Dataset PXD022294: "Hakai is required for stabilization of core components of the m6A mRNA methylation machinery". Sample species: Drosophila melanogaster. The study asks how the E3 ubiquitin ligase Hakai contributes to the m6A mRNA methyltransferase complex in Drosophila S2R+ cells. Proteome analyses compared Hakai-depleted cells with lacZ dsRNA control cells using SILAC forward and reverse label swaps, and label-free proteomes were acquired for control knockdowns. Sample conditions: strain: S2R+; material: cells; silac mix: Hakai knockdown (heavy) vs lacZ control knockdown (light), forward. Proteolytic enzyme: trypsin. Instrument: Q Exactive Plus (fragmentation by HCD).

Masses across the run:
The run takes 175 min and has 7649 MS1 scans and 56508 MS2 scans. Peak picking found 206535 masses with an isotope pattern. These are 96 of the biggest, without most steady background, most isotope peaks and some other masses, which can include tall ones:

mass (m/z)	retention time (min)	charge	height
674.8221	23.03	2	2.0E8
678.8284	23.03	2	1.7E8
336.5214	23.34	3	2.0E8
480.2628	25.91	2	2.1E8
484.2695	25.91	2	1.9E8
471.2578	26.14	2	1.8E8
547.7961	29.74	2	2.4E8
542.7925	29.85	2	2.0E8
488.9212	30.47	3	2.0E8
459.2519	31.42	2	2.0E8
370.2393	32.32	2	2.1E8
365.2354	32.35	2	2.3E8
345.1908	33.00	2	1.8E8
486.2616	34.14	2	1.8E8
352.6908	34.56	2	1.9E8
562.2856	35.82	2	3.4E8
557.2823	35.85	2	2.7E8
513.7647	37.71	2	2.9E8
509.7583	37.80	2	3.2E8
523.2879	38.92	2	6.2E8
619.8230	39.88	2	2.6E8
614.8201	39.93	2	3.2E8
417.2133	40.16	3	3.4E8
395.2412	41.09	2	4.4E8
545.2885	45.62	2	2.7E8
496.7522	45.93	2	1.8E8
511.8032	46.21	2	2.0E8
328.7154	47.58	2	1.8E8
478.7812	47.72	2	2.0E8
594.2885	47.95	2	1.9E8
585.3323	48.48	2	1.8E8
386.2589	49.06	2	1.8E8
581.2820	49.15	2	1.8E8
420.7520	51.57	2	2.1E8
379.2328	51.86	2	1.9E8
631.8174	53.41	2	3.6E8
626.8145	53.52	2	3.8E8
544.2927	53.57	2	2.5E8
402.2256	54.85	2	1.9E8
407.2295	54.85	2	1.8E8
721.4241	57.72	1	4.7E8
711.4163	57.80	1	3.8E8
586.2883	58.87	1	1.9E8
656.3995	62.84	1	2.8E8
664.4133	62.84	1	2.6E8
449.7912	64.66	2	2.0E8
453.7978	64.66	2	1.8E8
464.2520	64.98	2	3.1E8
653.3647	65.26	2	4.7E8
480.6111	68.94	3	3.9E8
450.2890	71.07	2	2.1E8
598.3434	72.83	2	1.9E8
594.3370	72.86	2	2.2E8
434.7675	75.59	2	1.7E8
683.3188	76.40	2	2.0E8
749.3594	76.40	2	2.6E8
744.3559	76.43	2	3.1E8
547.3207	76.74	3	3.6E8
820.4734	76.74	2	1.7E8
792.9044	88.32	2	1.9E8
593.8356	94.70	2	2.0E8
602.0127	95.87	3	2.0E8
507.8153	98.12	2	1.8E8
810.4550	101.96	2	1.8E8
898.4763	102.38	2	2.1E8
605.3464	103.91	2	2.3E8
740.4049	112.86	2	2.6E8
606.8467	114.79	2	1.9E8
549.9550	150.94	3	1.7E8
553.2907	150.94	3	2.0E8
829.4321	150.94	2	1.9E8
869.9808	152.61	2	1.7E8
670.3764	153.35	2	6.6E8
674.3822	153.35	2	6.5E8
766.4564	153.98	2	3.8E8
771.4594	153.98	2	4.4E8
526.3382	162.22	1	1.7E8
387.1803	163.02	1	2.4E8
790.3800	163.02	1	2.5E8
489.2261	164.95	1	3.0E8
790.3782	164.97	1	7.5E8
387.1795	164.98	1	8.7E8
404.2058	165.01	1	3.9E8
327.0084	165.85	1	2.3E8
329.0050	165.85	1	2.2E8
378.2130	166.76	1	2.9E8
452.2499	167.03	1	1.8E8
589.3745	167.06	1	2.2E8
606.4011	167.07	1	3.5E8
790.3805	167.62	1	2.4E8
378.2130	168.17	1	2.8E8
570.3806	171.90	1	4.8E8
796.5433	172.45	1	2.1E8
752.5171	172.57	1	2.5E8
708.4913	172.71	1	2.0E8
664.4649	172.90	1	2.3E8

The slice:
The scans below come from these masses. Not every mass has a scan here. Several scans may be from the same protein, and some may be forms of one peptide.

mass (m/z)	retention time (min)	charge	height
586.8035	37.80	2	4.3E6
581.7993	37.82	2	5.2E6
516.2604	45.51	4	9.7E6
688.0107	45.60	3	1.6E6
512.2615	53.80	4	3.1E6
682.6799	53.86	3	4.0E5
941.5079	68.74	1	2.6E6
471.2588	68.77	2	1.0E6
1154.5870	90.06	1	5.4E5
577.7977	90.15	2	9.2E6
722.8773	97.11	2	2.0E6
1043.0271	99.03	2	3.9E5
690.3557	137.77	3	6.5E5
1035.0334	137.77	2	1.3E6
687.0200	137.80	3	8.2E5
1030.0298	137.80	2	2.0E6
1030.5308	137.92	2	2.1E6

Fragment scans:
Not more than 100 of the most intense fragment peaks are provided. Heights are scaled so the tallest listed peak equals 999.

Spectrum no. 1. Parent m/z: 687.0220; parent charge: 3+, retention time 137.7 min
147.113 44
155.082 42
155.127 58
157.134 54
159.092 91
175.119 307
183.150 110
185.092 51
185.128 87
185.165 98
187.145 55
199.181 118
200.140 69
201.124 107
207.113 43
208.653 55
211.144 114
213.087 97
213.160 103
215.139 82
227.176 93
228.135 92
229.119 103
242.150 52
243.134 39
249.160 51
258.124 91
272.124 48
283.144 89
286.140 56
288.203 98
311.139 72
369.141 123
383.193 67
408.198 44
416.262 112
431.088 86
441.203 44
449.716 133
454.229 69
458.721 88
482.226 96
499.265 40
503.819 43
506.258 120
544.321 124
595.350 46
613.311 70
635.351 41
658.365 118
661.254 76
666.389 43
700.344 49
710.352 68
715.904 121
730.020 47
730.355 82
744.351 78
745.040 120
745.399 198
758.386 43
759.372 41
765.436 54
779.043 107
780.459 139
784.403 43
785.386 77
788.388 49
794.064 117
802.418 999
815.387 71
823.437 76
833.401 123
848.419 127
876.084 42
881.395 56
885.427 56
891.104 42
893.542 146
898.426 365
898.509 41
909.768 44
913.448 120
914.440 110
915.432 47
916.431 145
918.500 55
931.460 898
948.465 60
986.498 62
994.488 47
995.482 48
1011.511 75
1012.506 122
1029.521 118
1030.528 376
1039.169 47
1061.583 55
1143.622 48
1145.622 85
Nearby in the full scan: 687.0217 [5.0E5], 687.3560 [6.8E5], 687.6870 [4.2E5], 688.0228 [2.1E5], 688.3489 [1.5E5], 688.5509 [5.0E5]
Best match: WALQNMATLVEGSNQQIR (confident)
Source protein: Nuclear pore complex protein Nup58 (Nup58, Q9VDV3)
What each peak is: {"802.418": "y7", "931.460": "y8", "1030.528": "y9", "898.426": "b8-H2O", "175.119": "y1", "745.399": "y6", "916.431": "b8", "544.321": "y4", "913.448": "y8-H2O", "1029.521": "b9", "658.365": "y5", "416.262": "y3", "914.440": "y8-NH3", "201.124": "int VE-CO", "213.160": "int LV", "229.119": "int VE", "288.203": "y2", "185.165": "int LV-CO", "159.092": "imm W", "258.124": "b2", "185.128": "int AL", "215.139": "int TL", "744.351": "b6", "785.386": "y7-NH3", "1011.511": "b9-H2O", "815.387": "b7", "613.311": "b5", "286.140": "int VEG", "187.145": "int TL-CO", "157.134": "int AL-CO", "242.150": "int LQ", "1143.622": "y10", "784.403": "y7-H2O", "499.265": "b4"}

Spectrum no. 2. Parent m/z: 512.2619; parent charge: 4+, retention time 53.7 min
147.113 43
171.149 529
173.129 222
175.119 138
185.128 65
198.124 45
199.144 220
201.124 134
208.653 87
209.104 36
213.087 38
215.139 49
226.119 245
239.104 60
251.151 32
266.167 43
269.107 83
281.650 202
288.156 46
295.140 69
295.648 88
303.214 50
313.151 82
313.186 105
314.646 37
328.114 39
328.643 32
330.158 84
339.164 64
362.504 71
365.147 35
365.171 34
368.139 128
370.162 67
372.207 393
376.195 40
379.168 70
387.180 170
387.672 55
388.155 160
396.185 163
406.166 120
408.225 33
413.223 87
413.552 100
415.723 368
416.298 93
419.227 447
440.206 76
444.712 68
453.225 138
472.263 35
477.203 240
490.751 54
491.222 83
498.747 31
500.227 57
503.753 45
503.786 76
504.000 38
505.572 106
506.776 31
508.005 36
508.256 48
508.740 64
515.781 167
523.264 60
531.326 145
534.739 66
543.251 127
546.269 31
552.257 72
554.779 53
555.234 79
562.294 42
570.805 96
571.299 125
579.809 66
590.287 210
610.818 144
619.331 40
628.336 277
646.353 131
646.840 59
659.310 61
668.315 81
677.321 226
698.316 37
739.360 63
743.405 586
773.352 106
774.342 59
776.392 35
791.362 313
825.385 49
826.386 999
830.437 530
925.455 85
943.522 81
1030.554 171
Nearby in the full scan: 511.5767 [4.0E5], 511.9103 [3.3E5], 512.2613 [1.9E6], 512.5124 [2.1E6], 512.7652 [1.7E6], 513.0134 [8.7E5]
Best match: HMHAISNPQSISPDDLKR (confident)
Source protein: Nuclear pore complex protein Nup58 (Nup58, Q9VDV3)
What each peak is: {"743.405": "y6", "830.437": "y7", "419.227": "y11+++", "372.207": "y6++", "415.723": "y7++", "791.362": "b7", "628.336": "y11++", "226.119": "int PQ", "477.203": "b4", "677.321": "b6", "173.129": "int IS-CO", "590.287": "b5", "1030.554": "y9", "387.180": "b7-H2O++", "515.781": "y9++", "396.185": "b7++", "388.155": "b3-H2O", "531.326": "y4", "453.225": "int MHAI", "175.119": "y1", "201.124": "int IS", "646.353": "y5", "543.251": "b10-H2O++", "571.299": "y10-NH3++", "406.166": "b3", "773.352": "b7-H2O", "570.805": "y10-H2O++", "416.298": "y3", "295.648": "b5++", "208.653": "y3++", "330.158": "b6-H2O++", "269.107": "b2", "313.151": "int PQS", "943.522": "y8", "552.257": "b10++", "295.140": "int PQS-H2O", "444.712": "b8++", "579.809": "y10++", "185.128": "int AI", "508.740": "b9++", "339.164": "b6++", "659.310": "b6-H2O", "239.104": "b4++", "774.342": "b7-NH3", "500.227": "b9-NH3++", "387.672": "b7-NH3++", "303.214": "y2", "508.256": "prec-NH3++++ isotope", "288.156": "int SIS", "198.124": "int PQ-CO", "266.167": "y4++", "562.294": "a5", "619.331": "y11-H2O++", "328.114": "int PDD", "213.087": "int PD", "508.005": "prec-NH3++++", "209.104": "int HA", "472.263": "y8++", "506.776": "y9-H2O++"}

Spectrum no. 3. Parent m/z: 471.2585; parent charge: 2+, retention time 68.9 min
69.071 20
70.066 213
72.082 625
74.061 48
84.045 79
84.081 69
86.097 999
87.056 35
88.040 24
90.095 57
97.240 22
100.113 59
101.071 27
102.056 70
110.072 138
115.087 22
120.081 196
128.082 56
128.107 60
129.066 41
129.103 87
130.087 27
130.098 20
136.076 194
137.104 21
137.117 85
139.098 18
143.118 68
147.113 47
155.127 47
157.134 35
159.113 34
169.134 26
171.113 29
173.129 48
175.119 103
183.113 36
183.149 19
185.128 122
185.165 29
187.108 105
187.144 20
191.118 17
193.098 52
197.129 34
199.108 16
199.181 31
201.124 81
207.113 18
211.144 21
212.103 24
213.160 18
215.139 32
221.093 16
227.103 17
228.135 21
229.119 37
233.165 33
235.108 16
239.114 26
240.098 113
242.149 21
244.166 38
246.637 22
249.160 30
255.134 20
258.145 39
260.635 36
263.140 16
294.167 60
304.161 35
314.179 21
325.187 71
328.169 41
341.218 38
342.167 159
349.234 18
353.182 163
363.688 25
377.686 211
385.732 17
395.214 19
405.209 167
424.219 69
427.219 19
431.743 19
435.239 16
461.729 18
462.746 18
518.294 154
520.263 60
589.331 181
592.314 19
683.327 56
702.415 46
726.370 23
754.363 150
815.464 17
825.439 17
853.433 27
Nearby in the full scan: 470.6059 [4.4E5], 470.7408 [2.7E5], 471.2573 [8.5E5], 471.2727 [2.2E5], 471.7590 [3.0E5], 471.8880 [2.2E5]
Best match: [Gln->pyro-Glu]-QQIALTER (confident)
Source protein: Nuclear pore complex protein Nup58 (Nup58, Q9VDV3)
What each peak is: {"86.097": "imm L/I", "589.331": "y5", "405.209": "y3", "353.182": "b3", "518.294": "y4", "240.098": "b2", "175.119": "y1", "84.045": "a1", "325.187": "a3", "102.056": "imm E", "424.219": "b4", "74.061": "imm T", "702.415": "y6", "304.161": "y2", "101.071": "imm Q", "212.103": "a2", "462.746": "prec-NH3++"}

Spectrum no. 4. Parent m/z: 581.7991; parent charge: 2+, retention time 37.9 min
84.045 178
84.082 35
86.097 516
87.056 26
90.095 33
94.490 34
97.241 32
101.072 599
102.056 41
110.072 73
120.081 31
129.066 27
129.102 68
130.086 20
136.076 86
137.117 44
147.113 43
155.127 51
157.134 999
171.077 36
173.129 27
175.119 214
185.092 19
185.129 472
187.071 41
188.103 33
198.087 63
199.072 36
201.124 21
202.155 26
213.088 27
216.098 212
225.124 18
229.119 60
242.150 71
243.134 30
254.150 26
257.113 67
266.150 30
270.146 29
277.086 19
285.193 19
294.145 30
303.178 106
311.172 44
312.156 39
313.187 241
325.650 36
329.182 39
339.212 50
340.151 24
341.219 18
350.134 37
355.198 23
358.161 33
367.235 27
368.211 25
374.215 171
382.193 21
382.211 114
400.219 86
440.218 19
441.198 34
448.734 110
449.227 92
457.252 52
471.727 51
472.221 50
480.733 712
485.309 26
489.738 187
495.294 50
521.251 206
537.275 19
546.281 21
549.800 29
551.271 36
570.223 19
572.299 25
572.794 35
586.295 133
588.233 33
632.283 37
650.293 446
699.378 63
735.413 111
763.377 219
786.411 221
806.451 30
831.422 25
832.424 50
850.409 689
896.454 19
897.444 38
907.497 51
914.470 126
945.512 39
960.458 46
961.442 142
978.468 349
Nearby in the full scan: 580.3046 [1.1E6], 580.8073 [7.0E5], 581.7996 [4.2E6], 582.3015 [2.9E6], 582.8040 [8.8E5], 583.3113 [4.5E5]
Best match: AIQSLEM[Oxidation]AQR (confident)
Source protein: Nuclear pore complex protein Nup58 (Nup58, Q9VDV3)
What each peak is: {"157.134": "a2", "480.733": "y8-H2O++", "850.409": "y7", "101.072": "imm Q", "86.097": "imm L/I", "185.129": "b2", "650.293": "y5", "978.468": "y8", "313.187": "b3", "786.411": "y7-CH4SO", "763.377": "y6", "175.119": "y1", "216.098": "int QS", "521.251": "y4", "489.738": "y8++", "84.045": "imm E-H2O", "374.215": "y3", "961.442": "y8-NH3", "586.295": "y5-CH4SO", "914.470": "y8-CH4SO", "382.211": "b4-H2O", "303.178": "y2", "400.219": "b4", "242.150": "int IQ", "699.378": "y6-CH4SO", "198.087": "int QS-H2O", "457.252": "y4-CH4SO", "495.294": "b5-H2O", "960.458": "y8-H2O", "311.172": "int IQS-H2O", "102.056": "imm E", "329.182": "int IQS", "632.283": "y5-H2O", "325.650": "y5++", "572.794": "prec-H2O++", "188.103": "int QS-CO", "243.134": "int LE", "549.800": "prec-CH4SO++", "173.129": "int SL-CO", "201.124": "int SL", "382.193": "y6++", "546.281": "y9++", "537.275": "y9-H2O++", "285.193": "a3", "277.086": "int EM[Oxidation]", "225.124": "int LE-H2O"}

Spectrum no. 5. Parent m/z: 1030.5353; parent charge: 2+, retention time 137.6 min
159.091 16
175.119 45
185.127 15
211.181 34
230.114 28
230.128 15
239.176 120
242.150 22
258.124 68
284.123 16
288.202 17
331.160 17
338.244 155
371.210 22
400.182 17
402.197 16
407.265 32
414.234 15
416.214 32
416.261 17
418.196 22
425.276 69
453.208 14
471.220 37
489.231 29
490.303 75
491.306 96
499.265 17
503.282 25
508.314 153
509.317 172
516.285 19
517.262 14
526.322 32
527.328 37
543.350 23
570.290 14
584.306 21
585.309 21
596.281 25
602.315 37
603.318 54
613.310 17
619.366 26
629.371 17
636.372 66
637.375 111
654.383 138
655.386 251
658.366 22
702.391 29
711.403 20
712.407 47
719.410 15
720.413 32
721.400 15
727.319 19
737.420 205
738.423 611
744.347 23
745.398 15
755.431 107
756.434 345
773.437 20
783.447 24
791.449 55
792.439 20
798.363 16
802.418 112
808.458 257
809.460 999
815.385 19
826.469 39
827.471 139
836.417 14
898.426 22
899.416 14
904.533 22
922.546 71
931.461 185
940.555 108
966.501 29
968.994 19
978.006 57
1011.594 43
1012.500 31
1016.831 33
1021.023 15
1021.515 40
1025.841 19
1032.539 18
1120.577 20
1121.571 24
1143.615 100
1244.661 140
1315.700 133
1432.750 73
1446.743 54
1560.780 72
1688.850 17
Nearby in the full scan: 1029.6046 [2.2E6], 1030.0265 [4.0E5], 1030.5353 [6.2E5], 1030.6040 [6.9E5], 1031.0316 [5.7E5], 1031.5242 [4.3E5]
Best match: WALQNMATLVEGSNQQIR with an M+1 precursor (probable)
Source protein: Nuclear pore complex protein Nup58 (Nup58, Q9VDV3)
What each peak is: {"931.461": "y8", "1244.661": "y11", "1315.700": "y12", "802.418": "y7", "1143.615": "y10", "1560.780": "y14", "258.124": "b2", "1446.743": "y13", "175.119": "y1", "1021.515": "prec-NH3++", "1012.500": "b9-NH3", "596.281": "b5-NH3", "744.347": "b6", "658.366": "y5", "371.210": "b3", "898.426": "b8-H2O", "815.385": "b7", "727.319": "b6-NH3", "499.265": "b4", "1688.850": "y15", "288.202": "y2", "416.261": "y3", "613.310": "b5", "159.091": "imm W", "798.363": "b7-NH3", "745.398": "y6", "230.128": "a2", "1021.023": "prec-H2O++", "899.416": "b8-NH3", "836.417": "y15-NH3++"}

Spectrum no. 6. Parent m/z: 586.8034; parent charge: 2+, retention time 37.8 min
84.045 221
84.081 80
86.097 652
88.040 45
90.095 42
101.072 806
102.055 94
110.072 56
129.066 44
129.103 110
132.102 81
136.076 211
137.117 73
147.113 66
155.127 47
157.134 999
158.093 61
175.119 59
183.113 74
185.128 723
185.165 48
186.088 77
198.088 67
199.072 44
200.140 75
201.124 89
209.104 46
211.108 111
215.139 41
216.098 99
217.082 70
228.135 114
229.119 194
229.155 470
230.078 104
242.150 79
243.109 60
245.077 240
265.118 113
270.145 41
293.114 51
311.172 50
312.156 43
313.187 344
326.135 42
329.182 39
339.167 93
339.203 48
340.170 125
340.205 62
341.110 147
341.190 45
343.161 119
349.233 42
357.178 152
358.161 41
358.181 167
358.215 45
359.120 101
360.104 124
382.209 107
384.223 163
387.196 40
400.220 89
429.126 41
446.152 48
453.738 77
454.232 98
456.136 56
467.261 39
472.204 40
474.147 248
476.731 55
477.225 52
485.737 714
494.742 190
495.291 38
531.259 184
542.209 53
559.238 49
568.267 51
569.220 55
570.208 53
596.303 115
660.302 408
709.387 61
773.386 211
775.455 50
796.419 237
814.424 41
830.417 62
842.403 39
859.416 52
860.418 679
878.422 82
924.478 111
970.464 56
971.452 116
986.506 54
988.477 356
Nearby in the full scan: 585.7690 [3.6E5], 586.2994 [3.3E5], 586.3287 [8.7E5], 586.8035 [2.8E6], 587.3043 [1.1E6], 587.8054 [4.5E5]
Against scan 4, the neutral mass is about 10.01 Da heavier. Recurring here: that scan's b2, b3 and b4. Shifted by that mass, divided by the ion's charge: scan 4's y3 to 384.223, y4 to 531.259, y5 to 660.302, y6 to 773.386, y6++ to 387.196.
Best match: AIQSLEM[Oxidation]AQR[Label:13C(6)15N(4)] (confident)
Source protein: Nuclear pore complex protein Nup58 (Nup58, Q9VDV3)
What each peak is: {"157.134": "a2", "101.072": "imm Q", "185.128": "b2", "485.737": "y8-H2O++", "860.418": "b8", "86.097": "imm L/I", "660.302": "y5", "988.477": "b9", "313.187": "b3", "796.419": "y7-CH4SO", "84.045": "imm E-H2O", "773.386": "y6", "494.742": "y8++", "531.259": "y4", "384.223": "y3", "971.452": "b9-NH3", "596.303": "y5-CH4SO", "924.478": "y8-CH4SO", "382.209": "b4-H2O", "216.098": "int QS", "102.055": "imm E", "201.124": "int SL", "400.220": "b4", "242.150": "int IQ", "183.113": "int SL-H2O", "198.088": "int QS-H2O", "709.387": "y6-CH4SO", "970.464": "b9-H2O", "311.172": "int IQS-H2O", "387.196": "y6++", "329.182": "int IQS", "467.261": "y4-CH4SO", "842.403": "b8-H2O", "495.291": "b5-H2O"}

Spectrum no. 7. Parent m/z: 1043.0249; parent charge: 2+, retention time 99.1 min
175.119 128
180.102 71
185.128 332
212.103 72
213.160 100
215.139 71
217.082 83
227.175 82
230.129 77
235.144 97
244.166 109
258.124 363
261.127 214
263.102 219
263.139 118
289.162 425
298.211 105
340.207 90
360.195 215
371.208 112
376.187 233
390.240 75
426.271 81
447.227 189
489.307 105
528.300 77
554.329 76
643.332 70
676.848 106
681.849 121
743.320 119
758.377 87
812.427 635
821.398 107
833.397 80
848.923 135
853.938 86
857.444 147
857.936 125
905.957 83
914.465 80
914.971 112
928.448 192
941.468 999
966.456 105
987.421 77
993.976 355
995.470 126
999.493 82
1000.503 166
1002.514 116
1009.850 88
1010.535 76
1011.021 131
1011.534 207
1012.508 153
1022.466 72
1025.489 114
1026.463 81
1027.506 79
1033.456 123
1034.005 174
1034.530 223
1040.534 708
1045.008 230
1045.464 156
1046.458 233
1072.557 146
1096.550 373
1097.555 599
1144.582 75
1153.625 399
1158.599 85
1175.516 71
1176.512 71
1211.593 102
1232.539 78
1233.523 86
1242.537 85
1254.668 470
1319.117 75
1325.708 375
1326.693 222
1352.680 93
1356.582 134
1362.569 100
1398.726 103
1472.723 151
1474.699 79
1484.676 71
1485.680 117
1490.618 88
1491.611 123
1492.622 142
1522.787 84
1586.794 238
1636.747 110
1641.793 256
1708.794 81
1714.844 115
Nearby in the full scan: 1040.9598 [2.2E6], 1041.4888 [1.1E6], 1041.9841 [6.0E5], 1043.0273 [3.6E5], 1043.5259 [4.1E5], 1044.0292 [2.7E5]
Best match: WALQNM[Oxidation]ATLVEGSNQQIR[Label:13C(6)15N(4)] (confident)
Source protein: Nuclear pore complex protein Nup58 (Nup58, Q9VDV3)
What each peak is: {"941.468": "y8", "1040.534": "y9", "812.427": "y7", "1254.668": "y11", "1153.625": "y10", "1325.708": "y12", "258.124": "b2", "185.128": "y1", "1586.794": "y14", "848.923": "y15-H2O++", "1011.021": "prec-CH4SO++", "743.320": "b6-NH3", "1714.844": "y15", "914.971": "y16++ isotope", "371.208": "b3", "298.211": "y2", "1522.787": "y14-CH4SO", "905.957": "y16-NH3++", "426.271": "y3", "914.465": "y16++", "1027.506": "b9-H2O", "230.129": "a2", "554.329": "y4", "1144.582": "b10"}

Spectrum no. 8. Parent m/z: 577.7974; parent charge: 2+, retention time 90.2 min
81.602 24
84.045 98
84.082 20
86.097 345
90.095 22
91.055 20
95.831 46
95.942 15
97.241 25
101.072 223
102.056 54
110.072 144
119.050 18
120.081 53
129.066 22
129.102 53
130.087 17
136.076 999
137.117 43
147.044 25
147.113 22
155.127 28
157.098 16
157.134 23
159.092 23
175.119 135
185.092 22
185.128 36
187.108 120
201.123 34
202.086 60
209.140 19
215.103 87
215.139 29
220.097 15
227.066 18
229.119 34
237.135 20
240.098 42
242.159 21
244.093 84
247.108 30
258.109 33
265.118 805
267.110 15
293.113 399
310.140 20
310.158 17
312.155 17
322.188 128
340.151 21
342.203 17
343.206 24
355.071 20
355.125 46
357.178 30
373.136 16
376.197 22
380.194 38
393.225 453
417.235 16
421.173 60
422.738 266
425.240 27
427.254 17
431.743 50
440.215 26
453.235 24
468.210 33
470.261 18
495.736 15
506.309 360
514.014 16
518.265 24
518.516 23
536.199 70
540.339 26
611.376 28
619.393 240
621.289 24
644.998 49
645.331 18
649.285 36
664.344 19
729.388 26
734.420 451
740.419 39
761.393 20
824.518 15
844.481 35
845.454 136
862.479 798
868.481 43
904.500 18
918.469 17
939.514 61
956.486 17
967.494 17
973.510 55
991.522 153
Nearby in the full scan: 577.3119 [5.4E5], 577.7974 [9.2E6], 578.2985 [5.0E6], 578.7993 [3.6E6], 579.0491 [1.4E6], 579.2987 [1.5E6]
Best match: YEQDLIAFR (confident)
Source protein: Nuclear pore complex protein Nup58 (Nup58, Q9VDV3)
What each peak is: {"136.076": "imm Y", "265.118": "a2", "862.479": "y7", "393.225": "y3", "734.420": "y6", "293.113": "b2", "506.309": "y4", "86.097": "imm L/I", "422.738": "y7-H2O++", "619.393": "y5", "101.072": "imm Q", "991.522": "y8", "845.454": "y7-NH3", "175.119": "y1", "322.188": "y2", "84.045": "imm E-H2O", "244.093": "int QD", "536.199": "b4", "421.173": "b3", "973.510": "y8-H2O", "102.056": "imm E", "120.081": "imm F", "431.743": "y7++", "355.125": "int EQD-H2O", "240.098": "int EQ-H2O", "185.128": "int IA", "649.285": "b5", "229.119": "int DL", "201.123": "int DL-CO", "258.109": "int EQ", "357.178": "int QDL", "621.289": "a5", "157.134": "int IA-CO", "376.197": "y3-NH3", "470.261": "int QDLI", "342.203": "int DLI", "373.136": "int EQD"}

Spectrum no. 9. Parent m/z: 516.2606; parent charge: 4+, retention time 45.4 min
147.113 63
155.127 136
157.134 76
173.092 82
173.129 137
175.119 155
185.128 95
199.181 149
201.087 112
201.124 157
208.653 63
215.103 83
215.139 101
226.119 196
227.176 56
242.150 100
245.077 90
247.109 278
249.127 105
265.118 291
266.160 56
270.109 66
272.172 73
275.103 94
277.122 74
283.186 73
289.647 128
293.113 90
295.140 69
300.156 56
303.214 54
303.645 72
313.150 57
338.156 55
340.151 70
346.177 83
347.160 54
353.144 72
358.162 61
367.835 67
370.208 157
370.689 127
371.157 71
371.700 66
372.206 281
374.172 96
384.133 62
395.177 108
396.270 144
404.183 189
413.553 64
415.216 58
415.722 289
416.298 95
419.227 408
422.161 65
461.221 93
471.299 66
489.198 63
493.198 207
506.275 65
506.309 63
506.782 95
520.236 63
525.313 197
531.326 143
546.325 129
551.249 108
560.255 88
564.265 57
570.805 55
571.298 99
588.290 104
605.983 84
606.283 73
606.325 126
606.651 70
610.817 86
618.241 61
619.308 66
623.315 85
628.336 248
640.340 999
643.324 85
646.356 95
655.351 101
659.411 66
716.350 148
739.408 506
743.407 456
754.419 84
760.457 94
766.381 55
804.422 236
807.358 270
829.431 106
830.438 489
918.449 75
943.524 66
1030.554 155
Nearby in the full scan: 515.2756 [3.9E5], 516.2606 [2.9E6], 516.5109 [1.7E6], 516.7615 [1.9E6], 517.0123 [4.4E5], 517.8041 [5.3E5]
Compared with scan 2, the neutral mass is about 15.99 Da heavier. The peaks in common include that scan's y6, y6++, y7, y7++, y8, y9, y11++ and y11+++. Moved by the same mass, divided by the ion's charge: scan 2's b3 to 422.161, b4 to 493.198, b5 to 606.283, b5++ to 303.645, b6++ to 347.160.
Best match: HM[Oxidation]HAISNPQSISPDDLKR (confident)
Source protein: Nuclear pore complex protein Nup58 (Nup58, Q9VDV3)
What each peak is: {"830.438": "y7", "743.407": "y6", "419.227": "y11+++", "415.722": "y7++", "372.206": "y6++", "807.358": "b7", "628.336": "y11++", "493.198": "b4", "404.183": "b7++", "175.119": "y1", "1030.554": "y9", "531.326": "y4", "551.249": "b10-H2O++", "395.177": "b7-H2O++", "571.298": "y10-NH3++", "646.356": "y5", "416.298": "y3", "560.255": "b10++", "606.283": "b5", "303.645": "b5++", "295.140": "int PQS-H2O", "943.524": "y8", "422.161": "b3", "208.653": "y3++", "358.162": "b3-CH4SO", "313.150": "int PQS", "338.156": "b6-H2O++", "570.805": "y10-H2O++", "303.214": "y2", "347.160": "b6++"}

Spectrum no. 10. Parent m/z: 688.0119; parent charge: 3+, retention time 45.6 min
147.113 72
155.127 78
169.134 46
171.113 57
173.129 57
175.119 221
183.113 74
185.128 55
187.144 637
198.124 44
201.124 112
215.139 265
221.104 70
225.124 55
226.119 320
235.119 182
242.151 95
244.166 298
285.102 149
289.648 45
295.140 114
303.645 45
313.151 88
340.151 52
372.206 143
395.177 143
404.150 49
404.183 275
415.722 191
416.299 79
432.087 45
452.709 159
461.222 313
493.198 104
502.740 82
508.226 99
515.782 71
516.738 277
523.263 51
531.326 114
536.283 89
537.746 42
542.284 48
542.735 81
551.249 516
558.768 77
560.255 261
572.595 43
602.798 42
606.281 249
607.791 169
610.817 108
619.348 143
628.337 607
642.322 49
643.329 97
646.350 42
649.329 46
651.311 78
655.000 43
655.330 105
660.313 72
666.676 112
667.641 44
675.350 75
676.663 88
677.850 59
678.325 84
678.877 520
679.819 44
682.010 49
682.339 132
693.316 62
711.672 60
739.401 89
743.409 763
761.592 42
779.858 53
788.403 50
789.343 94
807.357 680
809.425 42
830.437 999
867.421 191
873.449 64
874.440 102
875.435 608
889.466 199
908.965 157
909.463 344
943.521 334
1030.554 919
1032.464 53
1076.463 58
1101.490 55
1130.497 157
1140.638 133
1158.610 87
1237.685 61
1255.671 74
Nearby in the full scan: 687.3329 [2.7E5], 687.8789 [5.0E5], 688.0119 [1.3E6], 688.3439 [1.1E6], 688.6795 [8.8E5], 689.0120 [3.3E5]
The same neutral mass as scan 9, at another charge and at about the same time. Shared peaks include scan 9's y5, y6, y6++, y7, y7++, y8, y9 and y11++.
Best match: HM[Oxidation]HAISNPQSISPDDLKR (confident)
Source protein: Nuclear pore complex protein Nup58 (Nup58, Q9VDV3)
What each peak is: {"830.437": "y7", "1030.554": "y9", "743.409": "y6", "807.357": "b7", "628.337": "y11++", "551.249": "b10-H2O++", "943.521": "y8", "226.119": "int PQ", "516.738": "b9++", "404.183": "b7++", "560.255": "b10++", "606.281": "b5", "175.119": "y1", "889.466": "y16++", "415.722": "y7++", "607.791": "b11-H2O++", "452.709": "b8++", "285.102": "b2", "395.177": "b7-H2O++", "372.206": "y6++", "682.339": "prec-NH3+++", "531.326": "y4", "295.140": "int PQS-H2O", "201.124": "int IS", "666.676": "prec-CH4SO+++", "493.198": "b4", "508.226": "b9-NH3++", "789.343": "b7-H2O", "313.151": "int PQS", "1158.610": "y10", "416.299": "y3", "651.311": "b12-H2O++", "1255.671": "y11", "183.113": "int IS-H2O", "660.313": "b12++", "515.782": "y9++", "221.104": "b2-CH4SO", "693.316": "b6", "173.129": "int IS-CO", "1101.490": "b10-H2O", "185.128": "int AI", "1032.464": "b9", "642.322": "y17+++", "682.010": "prec-H2O+++", "404.150": "b3-H2O", "542.284": "b5-CH4SO", "303.645": "b5++", "198.124": "int PQ-CO", "646.350": "y5"}

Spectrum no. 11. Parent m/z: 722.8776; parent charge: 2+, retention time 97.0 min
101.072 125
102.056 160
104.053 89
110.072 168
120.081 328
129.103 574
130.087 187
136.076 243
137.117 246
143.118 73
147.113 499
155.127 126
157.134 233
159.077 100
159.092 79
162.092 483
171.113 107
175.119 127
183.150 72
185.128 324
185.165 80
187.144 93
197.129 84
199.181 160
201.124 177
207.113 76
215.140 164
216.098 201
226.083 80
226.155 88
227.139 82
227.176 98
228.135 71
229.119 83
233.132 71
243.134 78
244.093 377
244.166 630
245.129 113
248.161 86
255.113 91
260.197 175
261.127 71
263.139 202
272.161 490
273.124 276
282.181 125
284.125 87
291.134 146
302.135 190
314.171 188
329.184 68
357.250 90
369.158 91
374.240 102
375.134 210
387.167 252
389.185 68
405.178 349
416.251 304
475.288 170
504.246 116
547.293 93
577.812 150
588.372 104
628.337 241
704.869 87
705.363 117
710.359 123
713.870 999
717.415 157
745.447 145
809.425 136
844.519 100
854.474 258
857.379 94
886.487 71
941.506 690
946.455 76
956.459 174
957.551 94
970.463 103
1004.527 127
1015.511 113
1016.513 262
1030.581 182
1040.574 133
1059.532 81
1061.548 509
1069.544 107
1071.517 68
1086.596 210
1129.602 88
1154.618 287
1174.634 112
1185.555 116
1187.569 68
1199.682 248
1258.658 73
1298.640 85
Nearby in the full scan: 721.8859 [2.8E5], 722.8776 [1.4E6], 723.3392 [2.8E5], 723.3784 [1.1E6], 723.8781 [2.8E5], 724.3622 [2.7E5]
Best match: [Acetyl]-FTNVSHEITNLK (likely)
Source protein: Nuclear pore complex protein Nup58 (Nup58, Q9VDV3), if the peptide is right
What each peak is: {"713.870": "prec-H2O++", "941.506": "y8", "129.103": "y1-H2O", "147.113": "y1", "162.092": "a1", "405.178": "b3", "120.081": "imm F", "1154.618": "y10", "273.124": "b2-H2O", "854.474": "y7", "387.167": "b3-H2O", "628.337": "y11++", "263.139": "a2", "130.087": "y1-NH3", "260.197": "y2", "475.288": "y4", "110.072": "imm H", "102.056": "imm E", "717.415": "y6", "577.812": "y10++", "291.134": "b2", "1040.574": "y9", "504.246": "b4", "1185.555": "b10", "588.372": "y5", "970.463": "b8", "374.240": "y3", "857.379": "b7", "1298.640": "b11", "1071.517": "b9", "329.184": "int ITN"}

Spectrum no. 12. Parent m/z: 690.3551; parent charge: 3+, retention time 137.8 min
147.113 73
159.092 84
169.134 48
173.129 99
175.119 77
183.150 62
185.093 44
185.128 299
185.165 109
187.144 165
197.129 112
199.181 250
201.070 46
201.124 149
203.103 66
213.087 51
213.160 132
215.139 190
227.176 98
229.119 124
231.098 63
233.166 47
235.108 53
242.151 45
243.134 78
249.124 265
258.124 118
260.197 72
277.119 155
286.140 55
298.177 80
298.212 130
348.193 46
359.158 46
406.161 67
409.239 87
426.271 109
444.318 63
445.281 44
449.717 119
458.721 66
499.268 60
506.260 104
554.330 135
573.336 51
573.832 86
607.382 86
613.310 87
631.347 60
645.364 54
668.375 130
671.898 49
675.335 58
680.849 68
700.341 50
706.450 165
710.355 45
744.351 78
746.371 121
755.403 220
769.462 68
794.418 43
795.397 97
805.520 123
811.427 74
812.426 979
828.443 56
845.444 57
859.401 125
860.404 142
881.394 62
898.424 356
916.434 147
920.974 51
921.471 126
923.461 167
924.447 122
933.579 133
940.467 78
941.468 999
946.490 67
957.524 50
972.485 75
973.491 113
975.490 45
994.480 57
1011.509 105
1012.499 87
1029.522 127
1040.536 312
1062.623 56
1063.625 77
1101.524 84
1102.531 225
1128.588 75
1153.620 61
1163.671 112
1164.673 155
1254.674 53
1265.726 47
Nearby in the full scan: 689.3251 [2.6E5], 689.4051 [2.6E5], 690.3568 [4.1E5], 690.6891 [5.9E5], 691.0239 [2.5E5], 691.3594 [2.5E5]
Compared with scan 1, the neutral mass is about 10.00 Da heavier. The peaks in common include scan 1's b2, b4, b5, b6, b8 and b9. Shifted by that mass: scan 1's y3 to 426.271, y4 to 554.330, y5 to 668.375, y6 to 755.403, y7 to 812.426.
Best match: WALQNMATLVEGSNQQIR[Label:13C(6)15N(4)] (confident)
Source protein: Nuclear pore complex protein Nup58 (Nup58, Q9VDV3)
What each peak is: {"941.468": "y8", "812.426": "y7", "898.424": "b8-H2O", "1040.536": "y9", "185.128": "y1", "755.403": "y6", "215.139": "int TL", "923.461": "y8-H2O", "187.144": "int TL-CO", "201.124": "int VE-CO", "916.434": "b8", "554.330": "y4", "213.160": "int LV", "298.212": "y2", "668.375": "y5", "1029.522": "b9", "229.119": "int VE", "924.447": "y8-NH3", "258.124": "b2", "197.129": "int TL-H2O", "426.271": "y3", "185.165": "int LV-CO", "1011.509": "b9-H2O", "795.397": "y7-NH3", "409.239": "y3-NH3", "613.310": "b5", "1012.499": "b9-NH3", "159.092": "imm W", "744.351": "b6", "1128.588": "b10", "1153.620": "y10", "499.268": "b4", "286.140": "int VEG", "1254.674": "y11", "242.151": "int LQ", "794.418": "y7-H2O"}

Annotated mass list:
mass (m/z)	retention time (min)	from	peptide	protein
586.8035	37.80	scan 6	AIQSLEM[Oxidation]AQR[Label:13C(6)15N(4)]	Nup58
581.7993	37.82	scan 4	AIQSLEM[Oxidation]AQR	Nup58
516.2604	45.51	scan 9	HM[Oxidation]HAISNPQSISPDDLKR	Nup58
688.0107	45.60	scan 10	HM[Oxidation]HAISNPQSISPDDLKR	Nup58
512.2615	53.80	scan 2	HMHAISNPQSISPDDLKR	Nup58
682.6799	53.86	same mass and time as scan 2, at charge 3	HMHAISNPQSISPDDLKR	Nup58
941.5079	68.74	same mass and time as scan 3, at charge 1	[Gln->pyro-Glu]-QQIALTER	Nup58
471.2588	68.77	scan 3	[Gln->pyro-Glu]-QQIALTER	Nup58
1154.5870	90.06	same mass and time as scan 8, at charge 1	YEQDLIAFR	Nup58
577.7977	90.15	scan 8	YEQDLIAFR	Nup58
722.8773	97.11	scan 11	[Acetyl]-FTNVSHEITNLK (uncertain)	Nup58, if the peptide is right
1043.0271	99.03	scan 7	WALQNM[Oxidation]ATLVEGSNQQIR[Label:13C(6)15N(4)]	Nup58
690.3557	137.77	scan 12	WALQNMATLVEGSNQQIR[Label:13C(6)15N(4)]	Nup58
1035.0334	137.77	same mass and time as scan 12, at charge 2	WALQNMATLVEGSNQQIR[Label:13C(6)15N(4)]	Nup58
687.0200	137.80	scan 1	WALQNMATLVEGSNQQIR	Nup58
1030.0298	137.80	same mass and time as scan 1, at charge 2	WALQNMATLVEGSNQQIR	Nup58
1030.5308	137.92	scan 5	WALQNMATLVEGSNQQIR with an M+1 precursor	Nup58

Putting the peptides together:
- Scans 1, 2, 3, 4, 5, 6, 7, 8, 9, 10 and 12: 5 peptides of Nuclear pore complex protein Nup58 (Nup58, Q9VDV3). These scans cover residues 359-376, 385-394 and 420-454 of its 546 residues. Scan 11 may belong here too.